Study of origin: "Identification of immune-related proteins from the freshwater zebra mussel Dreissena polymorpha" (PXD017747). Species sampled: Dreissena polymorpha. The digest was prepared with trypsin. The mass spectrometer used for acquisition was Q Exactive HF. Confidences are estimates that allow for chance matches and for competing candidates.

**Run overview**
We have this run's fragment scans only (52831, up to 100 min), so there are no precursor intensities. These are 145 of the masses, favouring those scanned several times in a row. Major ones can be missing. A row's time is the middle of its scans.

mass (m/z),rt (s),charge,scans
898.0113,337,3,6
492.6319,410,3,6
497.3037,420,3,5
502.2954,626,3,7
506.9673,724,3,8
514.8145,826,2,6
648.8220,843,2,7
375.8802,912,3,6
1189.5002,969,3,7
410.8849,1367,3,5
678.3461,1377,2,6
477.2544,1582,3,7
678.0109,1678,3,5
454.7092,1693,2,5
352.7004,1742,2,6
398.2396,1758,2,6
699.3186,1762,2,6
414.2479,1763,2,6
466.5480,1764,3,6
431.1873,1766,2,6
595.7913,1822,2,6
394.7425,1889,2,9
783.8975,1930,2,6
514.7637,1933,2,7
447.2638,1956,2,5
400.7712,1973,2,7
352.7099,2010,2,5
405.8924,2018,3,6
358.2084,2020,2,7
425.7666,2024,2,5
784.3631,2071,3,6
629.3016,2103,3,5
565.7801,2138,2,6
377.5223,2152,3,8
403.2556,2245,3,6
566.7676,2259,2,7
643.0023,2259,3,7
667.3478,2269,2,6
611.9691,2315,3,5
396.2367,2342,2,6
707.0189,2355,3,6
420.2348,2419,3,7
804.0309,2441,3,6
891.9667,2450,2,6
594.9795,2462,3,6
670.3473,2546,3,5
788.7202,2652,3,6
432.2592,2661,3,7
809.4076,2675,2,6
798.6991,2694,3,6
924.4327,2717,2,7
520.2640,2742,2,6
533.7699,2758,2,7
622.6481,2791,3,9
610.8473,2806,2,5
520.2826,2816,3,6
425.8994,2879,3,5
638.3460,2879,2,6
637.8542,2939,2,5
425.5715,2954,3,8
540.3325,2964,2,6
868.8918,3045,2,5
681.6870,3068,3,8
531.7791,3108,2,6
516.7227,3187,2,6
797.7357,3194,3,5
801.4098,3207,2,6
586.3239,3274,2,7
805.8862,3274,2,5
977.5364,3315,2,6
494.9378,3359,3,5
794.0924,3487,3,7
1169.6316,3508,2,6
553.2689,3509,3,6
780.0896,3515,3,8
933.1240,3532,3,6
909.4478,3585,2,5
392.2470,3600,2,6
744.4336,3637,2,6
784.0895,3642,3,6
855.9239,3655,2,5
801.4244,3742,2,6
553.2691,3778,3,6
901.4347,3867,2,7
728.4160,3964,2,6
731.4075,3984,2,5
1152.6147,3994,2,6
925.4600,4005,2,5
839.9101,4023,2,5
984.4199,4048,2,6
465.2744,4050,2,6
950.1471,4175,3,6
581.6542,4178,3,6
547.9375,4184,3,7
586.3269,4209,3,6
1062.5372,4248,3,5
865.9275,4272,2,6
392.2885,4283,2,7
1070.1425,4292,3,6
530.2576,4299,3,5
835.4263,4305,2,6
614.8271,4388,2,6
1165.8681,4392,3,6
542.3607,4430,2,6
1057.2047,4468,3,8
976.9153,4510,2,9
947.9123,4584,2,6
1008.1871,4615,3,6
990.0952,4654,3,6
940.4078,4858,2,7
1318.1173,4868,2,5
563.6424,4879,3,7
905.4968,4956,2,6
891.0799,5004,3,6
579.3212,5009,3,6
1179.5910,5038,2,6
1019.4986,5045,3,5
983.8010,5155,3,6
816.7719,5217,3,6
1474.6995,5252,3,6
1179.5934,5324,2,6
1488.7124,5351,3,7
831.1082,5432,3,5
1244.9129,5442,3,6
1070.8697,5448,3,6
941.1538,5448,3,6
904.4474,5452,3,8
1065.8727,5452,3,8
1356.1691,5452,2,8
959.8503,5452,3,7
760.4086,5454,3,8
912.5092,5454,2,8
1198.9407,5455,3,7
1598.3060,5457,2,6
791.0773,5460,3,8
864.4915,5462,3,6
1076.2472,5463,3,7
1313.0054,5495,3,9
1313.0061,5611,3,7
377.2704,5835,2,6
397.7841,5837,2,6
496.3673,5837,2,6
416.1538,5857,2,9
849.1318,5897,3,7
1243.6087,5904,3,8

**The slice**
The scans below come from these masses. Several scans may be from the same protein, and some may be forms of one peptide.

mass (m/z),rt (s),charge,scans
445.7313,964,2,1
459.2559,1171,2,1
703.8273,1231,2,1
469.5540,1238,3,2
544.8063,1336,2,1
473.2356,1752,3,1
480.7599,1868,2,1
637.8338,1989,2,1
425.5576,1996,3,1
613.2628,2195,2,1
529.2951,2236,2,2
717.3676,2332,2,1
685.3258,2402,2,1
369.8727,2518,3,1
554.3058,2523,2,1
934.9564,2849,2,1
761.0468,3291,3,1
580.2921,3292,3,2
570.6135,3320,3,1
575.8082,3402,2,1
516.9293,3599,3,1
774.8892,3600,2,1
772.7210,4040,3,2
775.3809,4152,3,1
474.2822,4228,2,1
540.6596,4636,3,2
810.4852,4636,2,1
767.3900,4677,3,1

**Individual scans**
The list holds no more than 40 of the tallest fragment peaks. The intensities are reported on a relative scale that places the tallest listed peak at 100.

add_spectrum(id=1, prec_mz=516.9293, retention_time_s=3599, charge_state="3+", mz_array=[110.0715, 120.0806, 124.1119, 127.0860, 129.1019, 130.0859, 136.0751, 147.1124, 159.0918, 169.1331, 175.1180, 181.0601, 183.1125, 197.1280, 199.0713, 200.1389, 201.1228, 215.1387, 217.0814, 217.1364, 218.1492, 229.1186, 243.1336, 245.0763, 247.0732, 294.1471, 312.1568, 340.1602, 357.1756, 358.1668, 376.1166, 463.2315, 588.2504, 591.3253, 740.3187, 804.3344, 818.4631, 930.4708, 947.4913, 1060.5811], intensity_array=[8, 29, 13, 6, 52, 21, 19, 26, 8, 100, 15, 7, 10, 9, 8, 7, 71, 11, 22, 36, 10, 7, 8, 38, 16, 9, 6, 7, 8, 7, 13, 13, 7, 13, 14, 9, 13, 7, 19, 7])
Possible peptides:
- LMDEIENLKNMAK | confident, 99%
From: Endoplasmic reticulum transmembrane protein (DPMN_005092, A0A9D4MSU0)
Peak identities:
y1-H2O: 129.10
y1-NH3: 130.09
y1: 147.11
y2-H2O: 200.14
y2-NH3: 201.12
a2: 217.14
y2: 218.15
int. IEN: 357.18
int. MDE: 376.12
y4: 463.23
y5: 591.33
y7: 818.46
y8-NH3: 930.47
y8: 947.49
y9: 1060.58

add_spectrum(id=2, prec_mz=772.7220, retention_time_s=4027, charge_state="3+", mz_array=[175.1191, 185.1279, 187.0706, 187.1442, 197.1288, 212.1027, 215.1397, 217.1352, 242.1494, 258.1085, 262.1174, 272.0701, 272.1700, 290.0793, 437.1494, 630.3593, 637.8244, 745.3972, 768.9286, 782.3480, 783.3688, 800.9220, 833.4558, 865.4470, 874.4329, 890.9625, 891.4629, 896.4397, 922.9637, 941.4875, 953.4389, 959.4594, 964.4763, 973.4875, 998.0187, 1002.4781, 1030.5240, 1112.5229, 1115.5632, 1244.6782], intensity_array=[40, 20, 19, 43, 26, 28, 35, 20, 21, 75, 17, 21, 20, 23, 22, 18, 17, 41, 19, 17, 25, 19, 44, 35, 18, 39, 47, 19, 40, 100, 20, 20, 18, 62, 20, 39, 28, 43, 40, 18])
Possible peptides:
- AGELTDEEIERVM[Oxidation]TIVQNPR | fairly confident, 90%
From: Small ribosomal subunit protein uS13 (DPMN_152535, A0A9D4FJ26)
Peak identities:
y1: 175.12
b3: 258.11
y2: 272.17
y13-CH4SO++: 768.93
y13++: 800.92
y14++: 865.45
y15-CH4SO++: 890.96
y15-CH4SO++ iso1: 891.46
y15++: 922.96
y16-CH4SO++: 941.49
y16-H2O++: 964.48
y16++: 973.49

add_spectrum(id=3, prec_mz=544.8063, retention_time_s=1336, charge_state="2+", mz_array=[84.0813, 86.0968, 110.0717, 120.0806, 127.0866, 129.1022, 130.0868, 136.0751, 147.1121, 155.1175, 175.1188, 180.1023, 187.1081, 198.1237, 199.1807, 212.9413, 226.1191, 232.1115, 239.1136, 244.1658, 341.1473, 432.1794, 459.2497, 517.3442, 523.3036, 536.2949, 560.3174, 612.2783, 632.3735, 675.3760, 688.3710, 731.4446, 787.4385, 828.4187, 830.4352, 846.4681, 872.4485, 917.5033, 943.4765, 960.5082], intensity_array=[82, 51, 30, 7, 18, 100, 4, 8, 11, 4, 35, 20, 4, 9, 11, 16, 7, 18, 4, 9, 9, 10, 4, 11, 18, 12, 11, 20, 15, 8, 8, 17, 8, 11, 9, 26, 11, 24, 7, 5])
Possible peptides: unidentified

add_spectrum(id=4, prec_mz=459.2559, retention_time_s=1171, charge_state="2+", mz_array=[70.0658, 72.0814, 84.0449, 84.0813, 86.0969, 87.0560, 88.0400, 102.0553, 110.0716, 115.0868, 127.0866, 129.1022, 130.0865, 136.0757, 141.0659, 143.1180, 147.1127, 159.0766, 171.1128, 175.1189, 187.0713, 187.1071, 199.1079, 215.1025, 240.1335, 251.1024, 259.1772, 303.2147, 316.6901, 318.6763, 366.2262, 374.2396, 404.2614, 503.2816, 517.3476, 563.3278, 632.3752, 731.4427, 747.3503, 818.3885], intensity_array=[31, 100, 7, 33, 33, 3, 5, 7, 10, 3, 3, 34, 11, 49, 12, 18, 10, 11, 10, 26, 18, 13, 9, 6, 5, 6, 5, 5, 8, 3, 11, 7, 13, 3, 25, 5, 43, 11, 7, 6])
Possible peptides:
- ADVDLTKR | confident, 99%
From: Small ribosomal subunit protein uS13 (DPMN_152535, A0A9D4FJ26)
Peak identities:
imm(V): 72.08
imm(K-NH3): 84.08
imm(L/I): 86.10
imm(D): 88.04
a2: 159.08
y1: 175.12
b2: 187.07
int. DV-CO: 187.11
int. DV: 215.10
y4++: 259.18
y2: 303.21
y5++: 316.69
y6++: 366.23
y3: 404.26
y4: 517.35
y5: 632.38
y6: 731.44

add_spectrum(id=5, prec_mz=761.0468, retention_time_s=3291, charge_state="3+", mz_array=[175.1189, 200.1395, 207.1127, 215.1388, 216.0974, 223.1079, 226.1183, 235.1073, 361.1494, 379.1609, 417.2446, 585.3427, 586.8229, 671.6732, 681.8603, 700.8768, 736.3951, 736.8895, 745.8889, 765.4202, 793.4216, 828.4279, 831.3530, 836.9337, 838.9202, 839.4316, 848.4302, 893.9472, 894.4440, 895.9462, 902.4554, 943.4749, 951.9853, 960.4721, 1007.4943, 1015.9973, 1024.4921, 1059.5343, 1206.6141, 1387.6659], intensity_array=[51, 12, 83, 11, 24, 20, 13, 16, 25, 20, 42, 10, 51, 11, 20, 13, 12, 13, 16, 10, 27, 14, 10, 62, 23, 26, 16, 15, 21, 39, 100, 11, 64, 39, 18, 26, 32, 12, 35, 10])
Possible peptides:
- YSQVMSNALDNKLREDLER | confident, 99%
From: Small ribosomal subunit protein uS13 (DPMN_152535, A0A9D4FJ26)
Peak identities:
y1: 175.12
int. SQ: 216.10
a2: 223.11
b3-H2O: 361.15
b3: 379.16
y3: 417.24
y9++: 586.82
y11++: 700.88
y12++: 736.40
y13++: 793.42
y14-NH3++: 828.43
y14++: 836.93
y15-NH3++: 893.95
y15-NH3++ iso1: 894.44
y15++: 902.46
y16-NH3++: 943.47
y16++: 951.99
y18++: 1059.53

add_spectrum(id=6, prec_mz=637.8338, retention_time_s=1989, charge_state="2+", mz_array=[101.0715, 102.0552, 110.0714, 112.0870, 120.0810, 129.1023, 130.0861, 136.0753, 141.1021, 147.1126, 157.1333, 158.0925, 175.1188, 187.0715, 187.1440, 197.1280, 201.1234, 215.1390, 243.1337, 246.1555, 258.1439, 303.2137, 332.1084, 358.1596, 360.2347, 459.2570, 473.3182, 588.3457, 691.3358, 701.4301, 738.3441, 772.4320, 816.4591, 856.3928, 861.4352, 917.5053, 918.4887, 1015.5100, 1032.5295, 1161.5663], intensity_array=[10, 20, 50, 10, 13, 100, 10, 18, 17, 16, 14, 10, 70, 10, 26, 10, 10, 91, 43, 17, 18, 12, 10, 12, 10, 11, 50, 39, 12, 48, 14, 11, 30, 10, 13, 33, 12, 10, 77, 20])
Possible peptides:
- LEDTDLDAVKR | confident, 99%
From: Endoplasmic reticulum transmembrane protein (DPMN_005092, A0A9D4MSU0)
Peak identities:
imm(E): 102.06
imm(R-NH3): 112.09
y1-NH3: 158.09
y1: 175.12
int. DA: 187.07
a2: 215.14
b2: 243.13
y2: 303.21
int. DTD: 332.11
b3: 358.16
y8++: 459.26
y4: 473.32
y5: 588.35
y6: 701.43
y7: 816.46
y8: 917.51
y9-NH3: 1015.51
y9: 1032.53
y10: 1161.57

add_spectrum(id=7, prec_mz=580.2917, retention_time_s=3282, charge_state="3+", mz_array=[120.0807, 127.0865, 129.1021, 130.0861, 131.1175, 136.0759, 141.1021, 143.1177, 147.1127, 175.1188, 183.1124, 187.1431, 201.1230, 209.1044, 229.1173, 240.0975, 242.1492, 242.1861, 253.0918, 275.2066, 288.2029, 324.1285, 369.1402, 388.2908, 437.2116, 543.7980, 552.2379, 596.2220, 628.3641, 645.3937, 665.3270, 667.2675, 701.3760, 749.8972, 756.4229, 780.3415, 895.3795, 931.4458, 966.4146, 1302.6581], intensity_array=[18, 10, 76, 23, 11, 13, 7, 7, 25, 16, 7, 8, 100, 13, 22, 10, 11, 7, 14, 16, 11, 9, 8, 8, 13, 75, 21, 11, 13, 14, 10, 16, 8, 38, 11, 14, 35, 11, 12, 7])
Possible peptides:
- DLAHDLDDAQQELKK | confident, 99%
From: Endoplasmic reticulum transmembrane protein (DPMN_005092, A0A9D4MSU0)
Peak identities:
y1-H2O: 129.10
y1-NH3: 130.09
y1: 147.11
a2: 201.12
int. AH: 209.10
b2: 229.12
int. LK: 242.19
int. HD: 253.09
y2: 275.21
int. AHD: 324.13
y3: 388.29
b4: 437.21
b5: 552.24
y5-NH3: 628.36
y5: 645.39
b6: 665.33
y6-NH3: 756.42
b7: 780.34
b8: 895.38
b9: 966.41
y11: 1302.66

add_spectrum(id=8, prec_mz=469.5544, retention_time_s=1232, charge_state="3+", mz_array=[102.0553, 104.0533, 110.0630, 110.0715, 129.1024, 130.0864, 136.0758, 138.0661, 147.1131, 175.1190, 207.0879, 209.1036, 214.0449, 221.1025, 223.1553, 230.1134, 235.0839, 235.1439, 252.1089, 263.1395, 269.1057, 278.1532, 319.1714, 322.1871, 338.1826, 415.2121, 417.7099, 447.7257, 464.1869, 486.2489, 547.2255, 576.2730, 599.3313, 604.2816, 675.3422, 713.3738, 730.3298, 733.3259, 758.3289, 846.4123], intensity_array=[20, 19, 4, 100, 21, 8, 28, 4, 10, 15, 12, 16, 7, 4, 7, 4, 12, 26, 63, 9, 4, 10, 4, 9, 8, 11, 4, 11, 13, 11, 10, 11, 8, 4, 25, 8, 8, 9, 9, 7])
Possible peptides:
- HNPDTENLAHMK | confident, 99%
From: Endoplasmic reticulum transmembrane protein (DPMN_005092, A0A9D4MSU0)
Peak identities:
imm(E): 102.06
imm(M): 104.05
imm(H): 110.07
y1-H2O: 129.10
y1-NH3: 130.09
y1: 147.11
int. AH: 209.10
b2-NH3: 235.08
b2: 252.11
int. HM: 269.11
y2: 278.15
int. LAH: 322.19
y3: 415.21
b4: 464.19
y4: 486.25
b5-H2O: 547.23
y5: 599.33
y6: 713.37

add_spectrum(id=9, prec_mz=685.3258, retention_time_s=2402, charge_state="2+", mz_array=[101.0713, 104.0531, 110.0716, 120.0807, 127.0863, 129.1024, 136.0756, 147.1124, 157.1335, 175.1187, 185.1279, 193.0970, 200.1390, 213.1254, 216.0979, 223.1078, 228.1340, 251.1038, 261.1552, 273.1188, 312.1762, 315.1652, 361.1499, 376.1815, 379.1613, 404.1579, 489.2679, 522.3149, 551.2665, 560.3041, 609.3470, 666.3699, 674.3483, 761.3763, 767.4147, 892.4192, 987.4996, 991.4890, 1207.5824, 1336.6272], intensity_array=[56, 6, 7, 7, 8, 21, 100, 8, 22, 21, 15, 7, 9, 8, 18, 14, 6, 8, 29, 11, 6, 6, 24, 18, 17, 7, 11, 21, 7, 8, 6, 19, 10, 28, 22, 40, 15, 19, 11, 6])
Possible peptides:
- YSQVMSNALDNK | confident, 99%
From: Small ribosomal subunit protein uS13 (DPMN_152535, A0A9D4FJ26)
Peak identities:
imm(Q): 101.07
imm(M): 104.05
y1-H2O: 129.10
imm(Y): 136.08
y1: 147.11
int. AL-CO: 157.13
int. AL: 185.13
int. QV-CO: 200.14
int. SQ: 216.10
a2: 223.11
int. QV: 228.13
b2: 251.10
y2: 261.16
int. SNA: 273.12
int. SQV: 315.17
b3-H2O: 361.15
y3: 376.18
b3: 379.16
int. MSNA: 404.16
y4: 489.27
y10-H2O++: 551.27
y5: 560.30
y6: 674.35
y7: 761.38
y8: 892.42
y9: 991.49

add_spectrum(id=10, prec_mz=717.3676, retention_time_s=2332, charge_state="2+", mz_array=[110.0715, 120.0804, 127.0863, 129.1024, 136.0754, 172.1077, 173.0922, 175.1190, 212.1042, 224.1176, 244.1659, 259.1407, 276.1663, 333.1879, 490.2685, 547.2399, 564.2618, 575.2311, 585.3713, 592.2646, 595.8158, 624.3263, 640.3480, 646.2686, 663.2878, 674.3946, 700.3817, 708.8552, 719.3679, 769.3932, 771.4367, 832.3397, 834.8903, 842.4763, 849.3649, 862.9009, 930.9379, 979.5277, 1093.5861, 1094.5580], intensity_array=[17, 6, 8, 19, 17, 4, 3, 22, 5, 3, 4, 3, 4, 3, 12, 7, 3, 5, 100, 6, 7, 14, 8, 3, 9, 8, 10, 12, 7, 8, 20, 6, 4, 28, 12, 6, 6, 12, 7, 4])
Possible peptides:
- WGPNHAADPIVTR | confident, 99%
From: Nudix hydrolase domain-containing protein (DPMN_008342, A0A9D4MZ36)
Peak identities:
imm(H): 110.07
y1: 175.12
int. PN: 212.10
y2-NH3: 259.14
y2: 276.17
y9++: 490.27
b5-NH3: 575.23
y5: 585.37
b5: 592.26
y11++: 595.82
y12++: 624.33
b6-NH3: 646.27
p-NH3++: 708.86
y7: 771.44
b8-NH3: 832.34
y8: 842.48
b8: 849.36
y9: 979.53
y10: 1093.59

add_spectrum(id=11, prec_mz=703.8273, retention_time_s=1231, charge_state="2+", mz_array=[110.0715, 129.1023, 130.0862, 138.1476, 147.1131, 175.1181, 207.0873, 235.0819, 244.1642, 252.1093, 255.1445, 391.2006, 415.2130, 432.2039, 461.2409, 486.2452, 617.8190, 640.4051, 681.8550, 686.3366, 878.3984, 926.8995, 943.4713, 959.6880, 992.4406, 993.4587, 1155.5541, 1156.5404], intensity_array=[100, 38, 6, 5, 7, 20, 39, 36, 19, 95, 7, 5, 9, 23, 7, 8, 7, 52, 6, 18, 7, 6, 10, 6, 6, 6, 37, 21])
Same neutral mass as scan 8, in a different charge state and at about the same time. Shared peaks include scan 8's b2, y1, y3 and y4.
Possible peptides:
- HNPDTENLAHMK | fairly confident, 90%
From: Endoplasmic reticulum transmembrane protein (DPMN_005092, A0A9D4MSU0)
Peak identities:
imm(H): 110.07
y1-H2O: 129.10
y1-NH3: 130.09
y1: 147.11
b2-NH3: 235.08
b2: 252.11
y3: 415.21
y4: 486.25
y8: 943.47
b9: 992.44
y10: 1155.55

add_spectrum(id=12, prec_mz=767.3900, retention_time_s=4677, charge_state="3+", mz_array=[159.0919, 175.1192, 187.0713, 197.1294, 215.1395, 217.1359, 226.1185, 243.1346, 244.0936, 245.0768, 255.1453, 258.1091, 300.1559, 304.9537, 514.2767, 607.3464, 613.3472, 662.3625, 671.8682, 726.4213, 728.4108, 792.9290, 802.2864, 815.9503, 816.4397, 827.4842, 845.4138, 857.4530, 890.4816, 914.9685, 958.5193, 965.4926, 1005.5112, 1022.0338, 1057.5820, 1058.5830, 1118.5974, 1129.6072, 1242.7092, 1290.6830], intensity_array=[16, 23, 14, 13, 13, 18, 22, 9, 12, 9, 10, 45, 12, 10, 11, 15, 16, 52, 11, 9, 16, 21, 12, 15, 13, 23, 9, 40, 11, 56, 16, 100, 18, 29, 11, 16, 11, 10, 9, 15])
Against scan 2, this peptide measures about 16.00 Da lighter. Recurring here: scan 2's b3 and y1. Shifted by that mass, divided by the ion's charge: that scan's y13++ to 792.93, y14++ to 857.45, y15++ to 914.97, y16++ to 965.49.
Possible peptides:
- AGELTDEEIERVMTIVQNPR | confident, 99%
From: Small ribosomal subunit protein uS13 (DPMN_152535, A0A9D4FJ26)
Peak identities:
y1: 175.12
int. GE: 187.07
int. LT-H2O: 197.13
int. LT: 215.14
int. EL: 243.13
int. DE: 245.08
y2-NH3: 255.15
b3: 258.11
int. GEL: 300.16
y4: 514.28
y10++: 607.35
y5: 613.35
y11++: 671.87
y6: 726.42
y12++: 728.41
y13++: 792.93
y14++: 857.45
y15++: 914.97
y8: 958.52
y16++: 965.49
y17++: 1022.03
y9: 1057.58

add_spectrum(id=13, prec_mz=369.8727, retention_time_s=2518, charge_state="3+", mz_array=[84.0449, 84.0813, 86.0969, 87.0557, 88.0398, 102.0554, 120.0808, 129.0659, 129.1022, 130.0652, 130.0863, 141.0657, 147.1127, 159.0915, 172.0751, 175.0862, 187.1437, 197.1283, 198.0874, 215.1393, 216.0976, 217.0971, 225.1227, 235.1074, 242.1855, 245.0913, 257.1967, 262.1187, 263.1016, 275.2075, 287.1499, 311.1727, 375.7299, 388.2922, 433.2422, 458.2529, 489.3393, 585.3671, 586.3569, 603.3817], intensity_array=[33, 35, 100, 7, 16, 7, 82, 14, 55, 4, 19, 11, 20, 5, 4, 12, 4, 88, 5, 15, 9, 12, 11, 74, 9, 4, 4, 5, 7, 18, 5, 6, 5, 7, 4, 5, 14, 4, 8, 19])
Possible peptides:
- ELDFNTLKK | confident, 99%
From: Endoplasmic reticulum transmembrane protein (DPMN_005092, A0A9D4MSU0)
Peak identities:
imm(E-H2O): 84.04
imm(K-NH3): 84.08
imm(L/I): 86.10
imm(N): 87.06
imm(D): 88.04
a1: 102.06
imm(F): 120.08
y1-H2O: 129.10
y1-NH3: 130.09
y1: 147.11
int. NT-H2O: 198.09
a2: 215.14
int. NT: 216.10
b2-H2O: 225.12
int. DF-CO: 235.11
int. LK: 242.19
y2-H2O: 257.20
int. FN: 262.12
int. DF: 263.10
y2: 275.21
y6++: 375.73
y3: 388.29
y7++: 433.24
y4: 489.34
y5-H2O: 585.37
y5-NH3: 586.36
y5: 603.38

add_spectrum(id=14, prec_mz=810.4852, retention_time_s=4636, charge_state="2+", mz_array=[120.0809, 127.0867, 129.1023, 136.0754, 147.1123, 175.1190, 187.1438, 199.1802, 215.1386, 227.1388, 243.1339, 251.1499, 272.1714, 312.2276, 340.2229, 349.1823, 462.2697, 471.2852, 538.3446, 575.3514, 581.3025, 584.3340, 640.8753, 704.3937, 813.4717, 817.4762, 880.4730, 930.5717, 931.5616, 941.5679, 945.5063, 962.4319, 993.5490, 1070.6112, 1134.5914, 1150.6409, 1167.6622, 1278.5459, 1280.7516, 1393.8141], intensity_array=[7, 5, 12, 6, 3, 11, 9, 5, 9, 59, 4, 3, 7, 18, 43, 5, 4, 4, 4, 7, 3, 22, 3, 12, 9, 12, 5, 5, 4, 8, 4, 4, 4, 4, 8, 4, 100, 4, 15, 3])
Possible peptides:
- [Acetyl]-ALIIPEKFQHILR | confident, 99%
From: Small ribosomal subunit protein uS13 (DPMN_152535, A0A9D4FJ26)
Peak identities:
imm(F): 120.08
y1: 175.12
b2: 227.14
int. HI: 251.15
a3: 312.23
b3: 340.22
y7++: 471.29
y4: 538.34
y9++: 584.33
y10++: 640.88
y6: 813.47
y7: 941.57
y8: 1070.61
y9-NH3: 1150.64
y9: 1167.66
y10: 1280.75

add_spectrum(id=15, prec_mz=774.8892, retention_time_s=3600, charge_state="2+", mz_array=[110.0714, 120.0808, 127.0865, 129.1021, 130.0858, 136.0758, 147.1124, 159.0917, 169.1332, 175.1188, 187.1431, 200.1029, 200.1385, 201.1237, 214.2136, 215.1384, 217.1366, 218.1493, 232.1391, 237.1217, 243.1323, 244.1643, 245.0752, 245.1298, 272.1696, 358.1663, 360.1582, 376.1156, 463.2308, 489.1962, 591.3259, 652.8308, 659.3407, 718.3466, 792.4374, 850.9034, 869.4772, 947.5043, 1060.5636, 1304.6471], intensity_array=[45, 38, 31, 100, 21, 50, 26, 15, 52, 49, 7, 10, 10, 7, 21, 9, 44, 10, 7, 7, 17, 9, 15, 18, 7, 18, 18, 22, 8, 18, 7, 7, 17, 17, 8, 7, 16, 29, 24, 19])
The same neutral mass as scan 1, in a different charge state and at about the same time. Recurring here: that scan's y1, y2, y4, y5 and y8.
Possible peptides:
- LMDEIENLKNMAK | confident, 99%
From: Endoplasmic reticulum transmembrane protein (DPMN_005092, A0A9D4MSU0)
Peak identities:
y1-H2O: 129.10
y1-NH3: 130.09
y1: 147.11
y2-H2O: 200.14
y2-NH3: 201.12
a2: 217.14
y2: 218.15
b2: 245.13
b3: 360.16
int. MDE: 376.12
y4: 463.23
b4: 489.20
y5: 591.33
y11++: 652.83
y12++: 718.35
y8: 947.50
y11: 1304.65

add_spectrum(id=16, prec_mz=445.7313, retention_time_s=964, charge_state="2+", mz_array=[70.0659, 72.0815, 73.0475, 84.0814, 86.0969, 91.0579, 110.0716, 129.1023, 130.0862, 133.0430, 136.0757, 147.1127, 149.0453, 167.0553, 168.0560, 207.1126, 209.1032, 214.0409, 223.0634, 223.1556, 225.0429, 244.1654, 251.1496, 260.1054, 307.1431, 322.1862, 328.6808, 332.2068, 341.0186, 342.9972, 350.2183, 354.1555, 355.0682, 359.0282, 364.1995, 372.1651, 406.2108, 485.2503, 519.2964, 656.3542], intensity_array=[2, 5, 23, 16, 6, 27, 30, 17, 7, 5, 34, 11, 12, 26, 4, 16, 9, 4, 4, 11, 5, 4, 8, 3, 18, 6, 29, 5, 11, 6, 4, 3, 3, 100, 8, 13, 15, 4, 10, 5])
Possible peptides:
- YAHIVC[Carbamidomethyl]K | confident, 99%
From: Small ribosomal subunit protein uS13 (DPMN_152535, A0A9D4FJ26)
Peak identities:
imm(V): 72.08
imm(K-NH3): 84.08
imm(L/I): 86.10
imm(H): 110.07
y1-H2O: 129.10
y1-NH3: 130.09
imm(C(cam)): 133.04
imm(Y): 136.08
y1: 147.11
a2: 207.11
int. AH: 209.10
int. HI-CO: 223.16
int. HI: 251.15
int. VC[Carbamidomethyl]: 260.11
y2: 307.14
int. AHI: 322.19
y5++: 328.68
int. HIV: 350.22
b3-H2O: 354.16
y6++: 364.20
b3: 372.17
y3: 406.21
b4: 485.25
y4: 519.30
y5: 656.35

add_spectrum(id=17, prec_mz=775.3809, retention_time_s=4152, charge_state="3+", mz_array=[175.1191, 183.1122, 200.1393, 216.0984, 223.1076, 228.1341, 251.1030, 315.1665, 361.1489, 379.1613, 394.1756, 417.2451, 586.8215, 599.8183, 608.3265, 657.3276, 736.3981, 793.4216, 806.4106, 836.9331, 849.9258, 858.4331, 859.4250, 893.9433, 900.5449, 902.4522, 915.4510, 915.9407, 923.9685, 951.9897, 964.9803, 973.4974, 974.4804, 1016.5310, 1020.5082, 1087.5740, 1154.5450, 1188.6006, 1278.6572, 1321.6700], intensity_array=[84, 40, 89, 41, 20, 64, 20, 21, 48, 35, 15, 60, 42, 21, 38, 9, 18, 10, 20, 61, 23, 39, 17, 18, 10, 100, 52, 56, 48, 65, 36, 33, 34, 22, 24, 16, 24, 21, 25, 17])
Possible peptides: unassigned

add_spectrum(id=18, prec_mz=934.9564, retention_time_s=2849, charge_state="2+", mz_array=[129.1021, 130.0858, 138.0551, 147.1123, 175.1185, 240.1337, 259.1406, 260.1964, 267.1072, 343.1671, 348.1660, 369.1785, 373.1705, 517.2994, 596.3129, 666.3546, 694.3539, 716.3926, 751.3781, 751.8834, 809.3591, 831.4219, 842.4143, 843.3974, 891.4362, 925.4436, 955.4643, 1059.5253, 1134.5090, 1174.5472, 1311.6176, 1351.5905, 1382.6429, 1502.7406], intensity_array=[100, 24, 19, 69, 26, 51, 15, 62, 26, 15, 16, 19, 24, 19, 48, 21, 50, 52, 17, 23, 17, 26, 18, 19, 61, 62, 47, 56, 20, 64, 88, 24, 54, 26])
Possible peptides:
- EKDLAHDLDDAQQELK picked at isotope +1 | confident, 99%
From: Endoplasmic reticulum transmembrane protein (DPMN_005092, A0A9D4MSU0)
Peak identities:
y1-H2O: 129.10
y1-NH3: 130.09
y1: 147.11
b2-H2O: 240.13
y2: 260.20
b3: 373.17
y4: 517.30
a6: 666.35
b6: 694.35
y6: 716.39
y7: 831.42
p-H2O++: 925.44
y9: 1059.53
b10-H2O: 1134.51
y10: 1174.55
y11: 1311.62
b12: 1351.59
y12: 1382.64

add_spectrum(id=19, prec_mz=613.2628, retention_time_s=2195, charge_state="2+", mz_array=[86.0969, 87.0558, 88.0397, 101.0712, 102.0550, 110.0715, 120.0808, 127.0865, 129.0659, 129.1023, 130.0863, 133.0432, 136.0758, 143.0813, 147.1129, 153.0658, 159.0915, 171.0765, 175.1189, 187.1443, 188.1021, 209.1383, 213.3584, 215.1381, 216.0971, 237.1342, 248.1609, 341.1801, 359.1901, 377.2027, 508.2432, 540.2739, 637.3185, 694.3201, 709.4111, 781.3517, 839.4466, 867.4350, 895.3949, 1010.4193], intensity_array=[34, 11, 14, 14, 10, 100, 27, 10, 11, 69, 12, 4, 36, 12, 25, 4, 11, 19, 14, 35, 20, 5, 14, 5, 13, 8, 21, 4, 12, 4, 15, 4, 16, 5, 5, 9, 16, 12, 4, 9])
Possible peptides:
- NTDNSWMETK | confident, 99%
From: Nudix hydrolase domain-containing protein (DPMN_008342, A0A9D4MZ36)
Peak identities:
a1: 87.06
imm(D): 88.04
imm(E): 102.06
y1-H2O: 129.10
y1-NH3: 130.09
y1: 147.11
imm(W): 159.09
a2: 188.10
b2: 216.10
y2: 248.16
y3-H2O: 359.19
y3: 377.20
y4: 508.24
y5: 694.32
y6: 781.35
y7: 895.39
y8: 1010.42

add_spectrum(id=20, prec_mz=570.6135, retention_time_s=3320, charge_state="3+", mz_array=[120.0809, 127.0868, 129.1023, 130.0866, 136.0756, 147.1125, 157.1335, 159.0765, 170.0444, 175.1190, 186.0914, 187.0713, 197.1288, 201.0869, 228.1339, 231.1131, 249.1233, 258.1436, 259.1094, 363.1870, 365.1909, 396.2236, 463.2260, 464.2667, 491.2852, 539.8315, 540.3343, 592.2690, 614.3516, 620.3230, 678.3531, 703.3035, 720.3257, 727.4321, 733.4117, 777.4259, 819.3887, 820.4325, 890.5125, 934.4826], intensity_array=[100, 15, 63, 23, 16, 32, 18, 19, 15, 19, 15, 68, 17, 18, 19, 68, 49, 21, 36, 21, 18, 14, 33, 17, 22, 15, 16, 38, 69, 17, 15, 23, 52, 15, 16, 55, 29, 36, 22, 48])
Possible peptides:
- EFGEEALNSLEKSEK | confident, 99%
From: Nudix hydrolase domain-containing protein (DPMN_008342, A0A9D4MZ36)
Peak identities:
imm(F): 120.08
y1-H2O: 129.10
y1-NH3: 130.09
y1: 147.11
a2: 249.12
y2-H2O: 258.14
b2-H2O: 259.11
y3: 363.19
y4: 491.29
y5: 620.32
y6: 733.41
y7: 820.43
y8: 934.48
Further peaks fit a co-eluting peptide: VGAHVLEAIVQESNSR/3 at m/z 570.31, with y1 175.12, b3 228.13, b4 365.19, y4 463.23, y5 592.27, y6 720.33, b8 777.43, y7 819.39, b9 890.51

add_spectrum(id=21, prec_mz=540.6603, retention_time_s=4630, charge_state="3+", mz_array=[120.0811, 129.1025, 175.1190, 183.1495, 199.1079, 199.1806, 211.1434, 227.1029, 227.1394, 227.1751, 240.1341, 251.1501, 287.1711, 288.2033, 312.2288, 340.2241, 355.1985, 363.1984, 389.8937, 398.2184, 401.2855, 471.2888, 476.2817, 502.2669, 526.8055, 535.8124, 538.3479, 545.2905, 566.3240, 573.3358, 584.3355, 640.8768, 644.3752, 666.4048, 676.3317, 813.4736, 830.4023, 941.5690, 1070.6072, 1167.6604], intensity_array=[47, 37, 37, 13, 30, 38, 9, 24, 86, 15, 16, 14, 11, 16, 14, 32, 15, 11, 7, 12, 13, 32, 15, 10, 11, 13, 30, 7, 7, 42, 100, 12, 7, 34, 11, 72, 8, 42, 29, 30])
The same neutral mass as scan 14, in a different charge state and at about the same time. Recurring here: scan 14's y4, y6, y7, y7++, y8, y9, y9++ and y10++.
Possible peptides:
- [Acetyl]-ALIIPEKFQHILR | confident, 99%
From: Small ribosomal subunit protein uS13 (DPMN_152535, A0A9D4FJ26)
Peak identities:
imm(F): 120.08
y1: 175.12
int. IP-CO: 183.15
int. PE-CO: 199.11
int. LI-CO: 199.18
int. IP: 211.14
int. PE: 227.10
b2: 227.14
int. LI: 227.18
int. HI: 251.15
y2: 288.20
a3: 312.23
b3: 340.22
int. PEK: 355.20
y3: 401.29
y7++: 471.29
int. PEKF: 502.27
y8-H2O++: 526.81
y8++: 535.81
y4: 538.35
y9++: 584.34
y10++: 640.88
y5: 666.40
y6: 813.47
y7: 941.57
y8: 1070.61
y9: 1167.66

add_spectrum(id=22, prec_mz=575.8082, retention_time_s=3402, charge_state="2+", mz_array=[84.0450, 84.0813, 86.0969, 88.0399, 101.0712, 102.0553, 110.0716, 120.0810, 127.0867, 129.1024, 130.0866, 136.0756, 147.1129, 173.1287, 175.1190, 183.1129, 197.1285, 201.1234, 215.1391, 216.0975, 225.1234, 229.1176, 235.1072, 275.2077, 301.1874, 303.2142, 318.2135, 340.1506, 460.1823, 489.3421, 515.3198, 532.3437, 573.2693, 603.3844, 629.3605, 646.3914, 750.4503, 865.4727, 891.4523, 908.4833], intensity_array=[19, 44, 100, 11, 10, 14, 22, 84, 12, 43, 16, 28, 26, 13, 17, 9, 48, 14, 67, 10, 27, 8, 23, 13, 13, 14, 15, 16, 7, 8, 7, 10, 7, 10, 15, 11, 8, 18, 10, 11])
Relative to scan 13, this peptide measures about 43.01 Da heavier. The peaks in common include that scan's y1. Shifted by that mass: scan 13's y2 to 318.21, y4 to 532.34, y5 to 646.39.
Possible peptides:
- ELDFNTLK[Carbamyl]K | fairly confident, 90%
From: Endoplasmic reticulum transmembrane protein (DPMN_005092, A0A9D4MSU0)
Peak identities:
imm(E-H2O): 84.05
imm(K-NH3): 84.08
imm(L/I): 86.10
imm(D): 88.04
a1: 102.06
imm(F): 120.08
y1-H2O: 129.10
y1-NH3: 130.09
y1: 147.11
int. LD-CO: 201.12
a2: 215.14
int. NT: 216.10
b2-H2O: 225.12
int. LD: 229.12
y2-NH3: 301.19
y2: 318.21
b3-H2O: 340.15
y4-NH3: 515.32
y4: 532.34
y5-NH3: 629.36
y5: 646.39
y7-NH3: 891.45
y7: 908.48

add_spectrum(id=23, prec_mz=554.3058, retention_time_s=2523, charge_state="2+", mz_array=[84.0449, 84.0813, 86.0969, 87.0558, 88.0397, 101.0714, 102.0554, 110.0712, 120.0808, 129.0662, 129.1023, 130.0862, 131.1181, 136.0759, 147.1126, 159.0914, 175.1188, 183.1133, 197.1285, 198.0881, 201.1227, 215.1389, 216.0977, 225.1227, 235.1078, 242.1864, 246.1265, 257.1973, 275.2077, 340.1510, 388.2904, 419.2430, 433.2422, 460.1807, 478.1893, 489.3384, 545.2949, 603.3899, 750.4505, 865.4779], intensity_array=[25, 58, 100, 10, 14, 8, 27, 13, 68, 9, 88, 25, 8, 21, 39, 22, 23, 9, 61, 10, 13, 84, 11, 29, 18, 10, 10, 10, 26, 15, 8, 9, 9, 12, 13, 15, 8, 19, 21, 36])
The same neutral mass as scan 13, in a different charge state and at about the same time. Shared peaks include scan 13's y1, y2, y3, y4 and y7++.
Possible peptides:
- ELDFNTLKK | confident, 99%
From: Endoplasmic reticulum transmembrane protein (DPMN_005092, A0A9D4MSU0)
Peak identities:
imm(E-H2O): 84.04
imm(K-NH3): 84.08
imm(L/I): 86.10
imm(N): 87.06
imm(D): 88.04
a1: 102.06
imm(F): 120.08
y1-H2O: 129.10
y1-NH3: 130.09
y1: 147.11
int. NT-H2O: 198.09
a2: 215.14
int. NT: 216.10
b2-H2O: 225.12
int. LK: 242.19
y2-H2O: 257.20
y2: 275.21
b3-H2O: 340.15
y3: 388.29
y7++: 433.24
int. DFNT: 478.19
y4: 489.34
p-H2O++: 545.29
y6: 750.45
y7: 865.48

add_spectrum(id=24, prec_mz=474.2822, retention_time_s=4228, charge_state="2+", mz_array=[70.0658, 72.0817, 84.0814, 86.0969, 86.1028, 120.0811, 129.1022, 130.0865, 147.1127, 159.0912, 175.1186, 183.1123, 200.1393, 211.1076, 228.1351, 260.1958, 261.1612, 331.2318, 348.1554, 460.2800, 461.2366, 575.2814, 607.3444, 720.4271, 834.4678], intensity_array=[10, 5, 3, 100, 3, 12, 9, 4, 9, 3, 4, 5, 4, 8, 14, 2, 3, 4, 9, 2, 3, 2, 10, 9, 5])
Possible peptides:
- INLFEAIK | confident, 99%
From: CNH domain-containing protein (DPMN_090461, A0A9D4KZR8)
Peak identities:
imm(K-NH3): 84.08
imm(L/I): 86.10
imm(F): 120.08
y1-H2O: 129.10
y1-NH3: 130.09
y1: 147.11
a2: 200.14
b2-NH3: 211.11
b2: 228.14
y2: 260.20
int. LF: 261.16
y3: 331.23
int. FEA: 348.16
y4: 460.28
int. LFEA: 461.24
y5: 607.34
y6: 720.43
y7: 834.47

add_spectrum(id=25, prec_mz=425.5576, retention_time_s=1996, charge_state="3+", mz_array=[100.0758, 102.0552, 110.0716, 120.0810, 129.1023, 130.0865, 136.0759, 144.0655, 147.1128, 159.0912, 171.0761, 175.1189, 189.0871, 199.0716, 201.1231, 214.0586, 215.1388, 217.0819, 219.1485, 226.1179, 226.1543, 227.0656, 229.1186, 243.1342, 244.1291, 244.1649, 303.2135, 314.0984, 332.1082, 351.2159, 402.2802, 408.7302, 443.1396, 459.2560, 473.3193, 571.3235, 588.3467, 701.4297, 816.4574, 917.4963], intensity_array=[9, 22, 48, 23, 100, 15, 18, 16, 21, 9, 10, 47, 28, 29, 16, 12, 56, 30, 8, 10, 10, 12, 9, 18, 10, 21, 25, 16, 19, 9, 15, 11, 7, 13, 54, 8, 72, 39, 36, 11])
Same neutral mass as scan 6, at another charge and at about the same time. Recurring here: that scan's y1, y2, y4, y5, y6, y7, y8 and y8++.
Possible peptides:
- LEDTDLDAVKR | confident, 99%
From: Endoplasmic reticulum transmembrane protein (DPMN_005092, A0A9D4MSU0)
Peak identities:
imm(E): 102.06
y1: 175.12
int. DT-CO: 189.09
int. DT-H2O: 199.07
int. DL-CO: 201.12
a2: 215.14
int. DT: 217.08
int. DL: 229.12
b2: 243.13
y2: 303.21
int. DTD-H2O: 314.10
int. DTD: 332.11
y6++: 351.22
y3: 402.28
y7++: 408.73
y8++: 459.26
y4: 473.32
y5-NH3: 571.32
y5: 588.35
y6: 701.43
y7: 816.46
y8: 917.50

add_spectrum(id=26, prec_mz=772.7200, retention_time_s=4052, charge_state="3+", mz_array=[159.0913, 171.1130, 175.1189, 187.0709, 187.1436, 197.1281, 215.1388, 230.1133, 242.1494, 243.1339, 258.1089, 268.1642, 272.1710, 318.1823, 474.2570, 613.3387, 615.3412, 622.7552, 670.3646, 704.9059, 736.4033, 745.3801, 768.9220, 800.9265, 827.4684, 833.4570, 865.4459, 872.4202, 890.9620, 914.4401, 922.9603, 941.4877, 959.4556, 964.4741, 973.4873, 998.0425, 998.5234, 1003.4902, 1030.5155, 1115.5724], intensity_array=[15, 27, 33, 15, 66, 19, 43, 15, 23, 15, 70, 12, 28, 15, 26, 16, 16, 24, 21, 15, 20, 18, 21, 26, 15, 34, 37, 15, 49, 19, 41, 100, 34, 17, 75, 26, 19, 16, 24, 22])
Same precursor as scan 2 and at about the same time. The peaks in common include that scan's b3, y1, y2, y13++, y14++, y15++ and y16++.
Possible peptides:
- AGELTDEEIERVM[Oxidation]TIVQNPR | confident, 99%
From: Small ribosomal subunit protein uS13 (DPMN_152535, A0A9D4FJ26)
Peak identities:
y1: 175.12
a3: 230.11
b3: 258.11
y2: 272.17
y5: 613.34
y10++: 615.34
y12++: 736.40
y13-CH4SO++: 768.92
y13++: 800.93
y7: 827.47
y14++: 865.45
y15-CH4SO++: 890.96
y15-NH3++: 914.44
y15++: 922.96
y16-CH4SO++: 941.49
y16-H2O++: 964.47
y16++: 973.49

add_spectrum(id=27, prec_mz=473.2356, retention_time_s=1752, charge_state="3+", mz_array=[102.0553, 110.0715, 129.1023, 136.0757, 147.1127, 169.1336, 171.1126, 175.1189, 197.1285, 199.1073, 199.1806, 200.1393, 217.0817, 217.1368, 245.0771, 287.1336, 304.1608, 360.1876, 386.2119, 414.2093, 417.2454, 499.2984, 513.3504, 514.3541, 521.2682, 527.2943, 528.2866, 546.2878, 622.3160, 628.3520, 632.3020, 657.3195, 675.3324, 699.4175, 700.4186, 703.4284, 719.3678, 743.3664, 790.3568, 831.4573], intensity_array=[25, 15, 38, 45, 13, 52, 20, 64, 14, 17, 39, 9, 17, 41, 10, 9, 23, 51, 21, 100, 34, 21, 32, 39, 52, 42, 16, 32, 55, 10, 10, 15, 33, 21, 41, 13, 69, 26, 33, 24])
Possible peptides:
- RAGELTDEEIER | confident, 99%
From: Small ribosomal subunit protein uS13 (DPMN_152535, A0A9D4FJ26)
Peak identities:
imm(E): 102.06
y1: 175.12
y2-NH3: 287.13
y2: 304.16
a4: 386.21
b4: 414.21
y3: 417.25
a5: 499.30
b5: 527.29
y4: 546.29
y5-H2O: 657.32
y5: 675.33
b7: 743.37
y6: 790.36

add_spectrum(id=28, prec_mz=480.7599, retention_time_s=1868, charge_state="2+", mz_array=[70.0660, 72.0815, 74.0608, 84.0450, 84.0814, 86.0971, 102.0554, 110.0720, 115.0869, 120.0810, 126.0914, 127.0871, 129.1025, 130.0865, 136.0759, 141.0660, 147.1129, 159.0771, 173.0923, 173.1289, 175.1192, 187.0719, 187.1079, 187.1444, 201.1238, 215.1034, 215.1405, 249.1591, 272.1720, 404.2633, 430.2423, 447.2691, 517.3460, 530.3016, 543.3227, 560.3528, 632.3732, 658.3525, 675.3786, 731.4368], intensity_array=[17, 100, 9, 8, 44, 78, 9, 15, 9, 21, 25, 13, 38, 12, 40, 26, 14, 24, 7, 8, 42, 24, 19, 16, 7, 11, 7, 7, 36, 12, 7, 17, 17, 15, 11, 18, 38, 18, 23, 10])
Compared with scan 4, this peptide measures about 43.01 Da heavier. Shared peaks include that scan's b2 and y1. Shifted by that mass: scan 4's y3 to 447.27, y4 to 560.35, y5 to 675.38.
Possible peptides:
- ADVDLTK[Carbamyl]R | fairly confident, 90%
From: Small ribosomal subunit protein uS13 (DPMN_152535, A0A9D4FJ26)
Peak identities:
imm(V): 72.08
imm(T): 74.06
imm(L/I): 86.10
a2: 159.08
y1: 175.12
b2: 187.07
int. DV-CO: 187.11
int. LT-CO: 187.14
int. DV: 215.10
int. LT: 215.14
y3-NH3: 430.24
y3: 447.27
y4-NH3: 543.32
y4: 560.35
y5-NH3: 658.35
y5: 675.38

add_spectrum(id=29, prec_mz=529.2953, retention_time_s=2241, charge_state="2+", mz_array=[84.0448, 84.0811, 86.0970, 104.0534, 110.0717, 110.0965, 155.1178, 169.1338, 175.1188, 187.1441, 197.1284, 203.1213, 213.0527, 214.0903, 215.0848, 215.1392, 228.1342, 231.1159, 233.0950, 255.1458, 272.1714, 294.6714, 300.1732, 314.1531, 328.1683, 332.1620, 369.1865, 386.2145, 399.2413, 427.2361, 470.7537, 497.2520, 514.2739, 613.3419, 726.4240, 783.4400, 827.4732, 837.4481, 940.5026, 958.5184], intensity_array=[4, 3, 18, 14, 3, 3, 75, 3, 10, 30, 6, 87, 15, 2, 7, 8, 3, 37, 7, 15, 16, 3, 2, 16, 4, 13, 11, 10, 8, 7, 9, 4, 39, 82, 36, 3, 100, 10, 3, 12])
Against scan 12, this peptide measures about 1242.57 Da lighter. Recurring here: that scan's y1, y4, y5, y6 and y8.
Possible peptides:
- VMTIVQNPR | confident, 99%
From: Small ribosomal subunit protein uS13 (DPMN_152535, A0A9D4FJ26)
Peak identities:
imm(Q-NH3): 84.04
imm(L/I): 86.10
imm(M): 104.05
y1: 175.12
int. TI-CO: 187.14
int. TI-H2O: 197.13
a2: 203.12
int. MT-H2O: 215.08
int. TI: 215.14
int. VQ: 228.13
b2: 231.12
int. MT: 233.10
y2-NH3: 255.15
y2: 272.17
b3-H2O: 314.15
b3: 332.16
y3-NH3: 369.19
y3: 386.21
b4-H2O: 427.24
y8-H2O++: 470.75
y4: 514.27
y5: 613.34
y6: 726.42
y7: 827.47
y8-H2O: 940.50
y8: 958.52

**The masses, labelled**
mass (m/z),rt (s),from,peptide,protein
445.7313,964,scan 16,YAHIVC[Carbamidomethyl]K,Small ribosomal subunit protein uS13 (A0A9D4FJ26)
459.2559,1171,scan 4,ADVDLTKR,Small ribosomal subunit protein uS13 (A0A9D4FJ26)
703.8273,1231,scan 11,HNPDTENLAHMK,Endoplasmic reticulum transmembrane protein (A0A9D4MSU0)
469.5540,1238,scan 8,HNPDTENLAHMK,Endoplasmic reticulum transmembrane protein (A0A9D4MSU0)
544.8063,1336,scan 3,unknown,-
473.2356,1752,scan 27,RAGELTDEEIER,Small ribosomal subunit protein uS13 (A0A9D4FJ26)
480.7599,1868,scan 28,ADVDLTK[Carbamyl]R,Small ribosomal subunit protein uS13 (A0A9D4FJ26)
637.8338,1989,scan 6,LEDTDLDAVKR,Endoplasmic reticulum transmembrane protein (A0A9D4MSU0)
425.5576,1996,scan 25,LEDTDLDAVKR,Endoplasmic reticulum transmembrane protein (A0A9D4MSU0)
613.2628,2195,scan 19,NTDNSWMETK,Nudix hydrolase domain-containing protein (A0A9D4MZ36)
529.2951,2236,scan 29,VMTIVQNPR,Small ribosomal subunit protein uS13 (A0A9D4FJ26)
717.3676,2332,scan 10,WGPNHAADPIVTR,Nudix hydrolase domain-containing protein (A0A9D4MZ36)
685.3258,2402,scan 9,YSQVMSNALDNK,Small ribosomal subunit protein uS13 (A0A9D4FJ26)
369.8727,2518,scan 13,ELDFNTLKK,Endoplasmic reticulum transmembrane protein (A0A9D4MSU0)
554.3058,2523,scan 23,ELDFNTLKK,Endoplasmic reticulum transmembrane protein (A0A9D4MSU0)
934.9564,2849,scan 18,EKDLAHDLDDAQQELK picked at isotope +1,Endoplasmic reticulum transmembrane protein (A0A9D4MSU0)
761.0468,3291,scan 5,YSQVMSNALDNKLREDLER,Small ribosomal subunit protein uS13 (A0A9D4FJ26)
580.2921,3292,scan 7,DLAHDLDDAQQELKK,Endoplasmic reticulum transmembrane protein (A0A9D4MSU0)
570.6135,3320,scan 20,EFGEEALNSLEKSEK,Nudix hydrolase domain-containing protein (A0A9D4MZ36)
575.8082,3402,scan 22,ELDFNTLK[Carbamyl]K,Endoplasmic reticulum transmembrane protein (A0A9D4MSU0)
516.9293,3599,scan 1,LMDEIENLKNMAK,Endoplasmic reticulum transmembrane protein (A0A9D4MSU0)
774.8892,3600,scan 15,LMDEIENLKNMAK,Endoplasmic reticulum transmembrane protein (A0A9D4MSU0)
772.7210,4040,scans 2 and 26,AGELTDEEIERVM[Oxidation]TIVQNPR,Small ribosomal subunit protein uS13 (A0A9D4FJ26)
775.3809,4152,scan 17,unknown,-
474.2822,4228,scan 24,INLFEAIK,CNH domain-containing protein (A0A9D4KZR8)
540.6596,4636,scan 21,[Acetyl]-ALIIPEKFQHILR,Small ribosomal subunit protein uS13 (A0A9D4FJ26)
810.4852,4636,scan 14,[Acetyl]-ALIIPEKFQHILR,Small ribosomal subunit protein uS13 (A0A9D4FJ26)
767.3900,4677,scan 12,AGELTDEEIERVMTIVQNPR,Small ribosomal subunit protein uS13 (A0A9D4FJ26)

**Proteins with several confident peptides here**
- Scans 1, 6, 7, 8, 11, 13, 15, 18, 22, 23 and 25: 6 peptides of Endoplasmic reticulum transmembrane protein (DPMN_005092, A0A9D4MSU0). These scans cover residues 84-95, 150-190 and 199-207 of its 227 residues.
- Scans 2, 4, 5, 9, 12, 14, 16, 21, 26, 27, 28 and 29: 8 peptides of Small ribosomal subunit protein uS13 (DPMN_152535, A0A9D4FJ26). These scans cover residues 2-14, 40-46, 48-75 and 95-113 of its 152 residues.
- Scans 10, 19 and 20: 3 peptides of Nudix hydrolase domain-containing protein (DPMN_008342, A0A9D4MZ36). These scans cover residues 112-124, 175-189 and 218-227 of its 283 residues.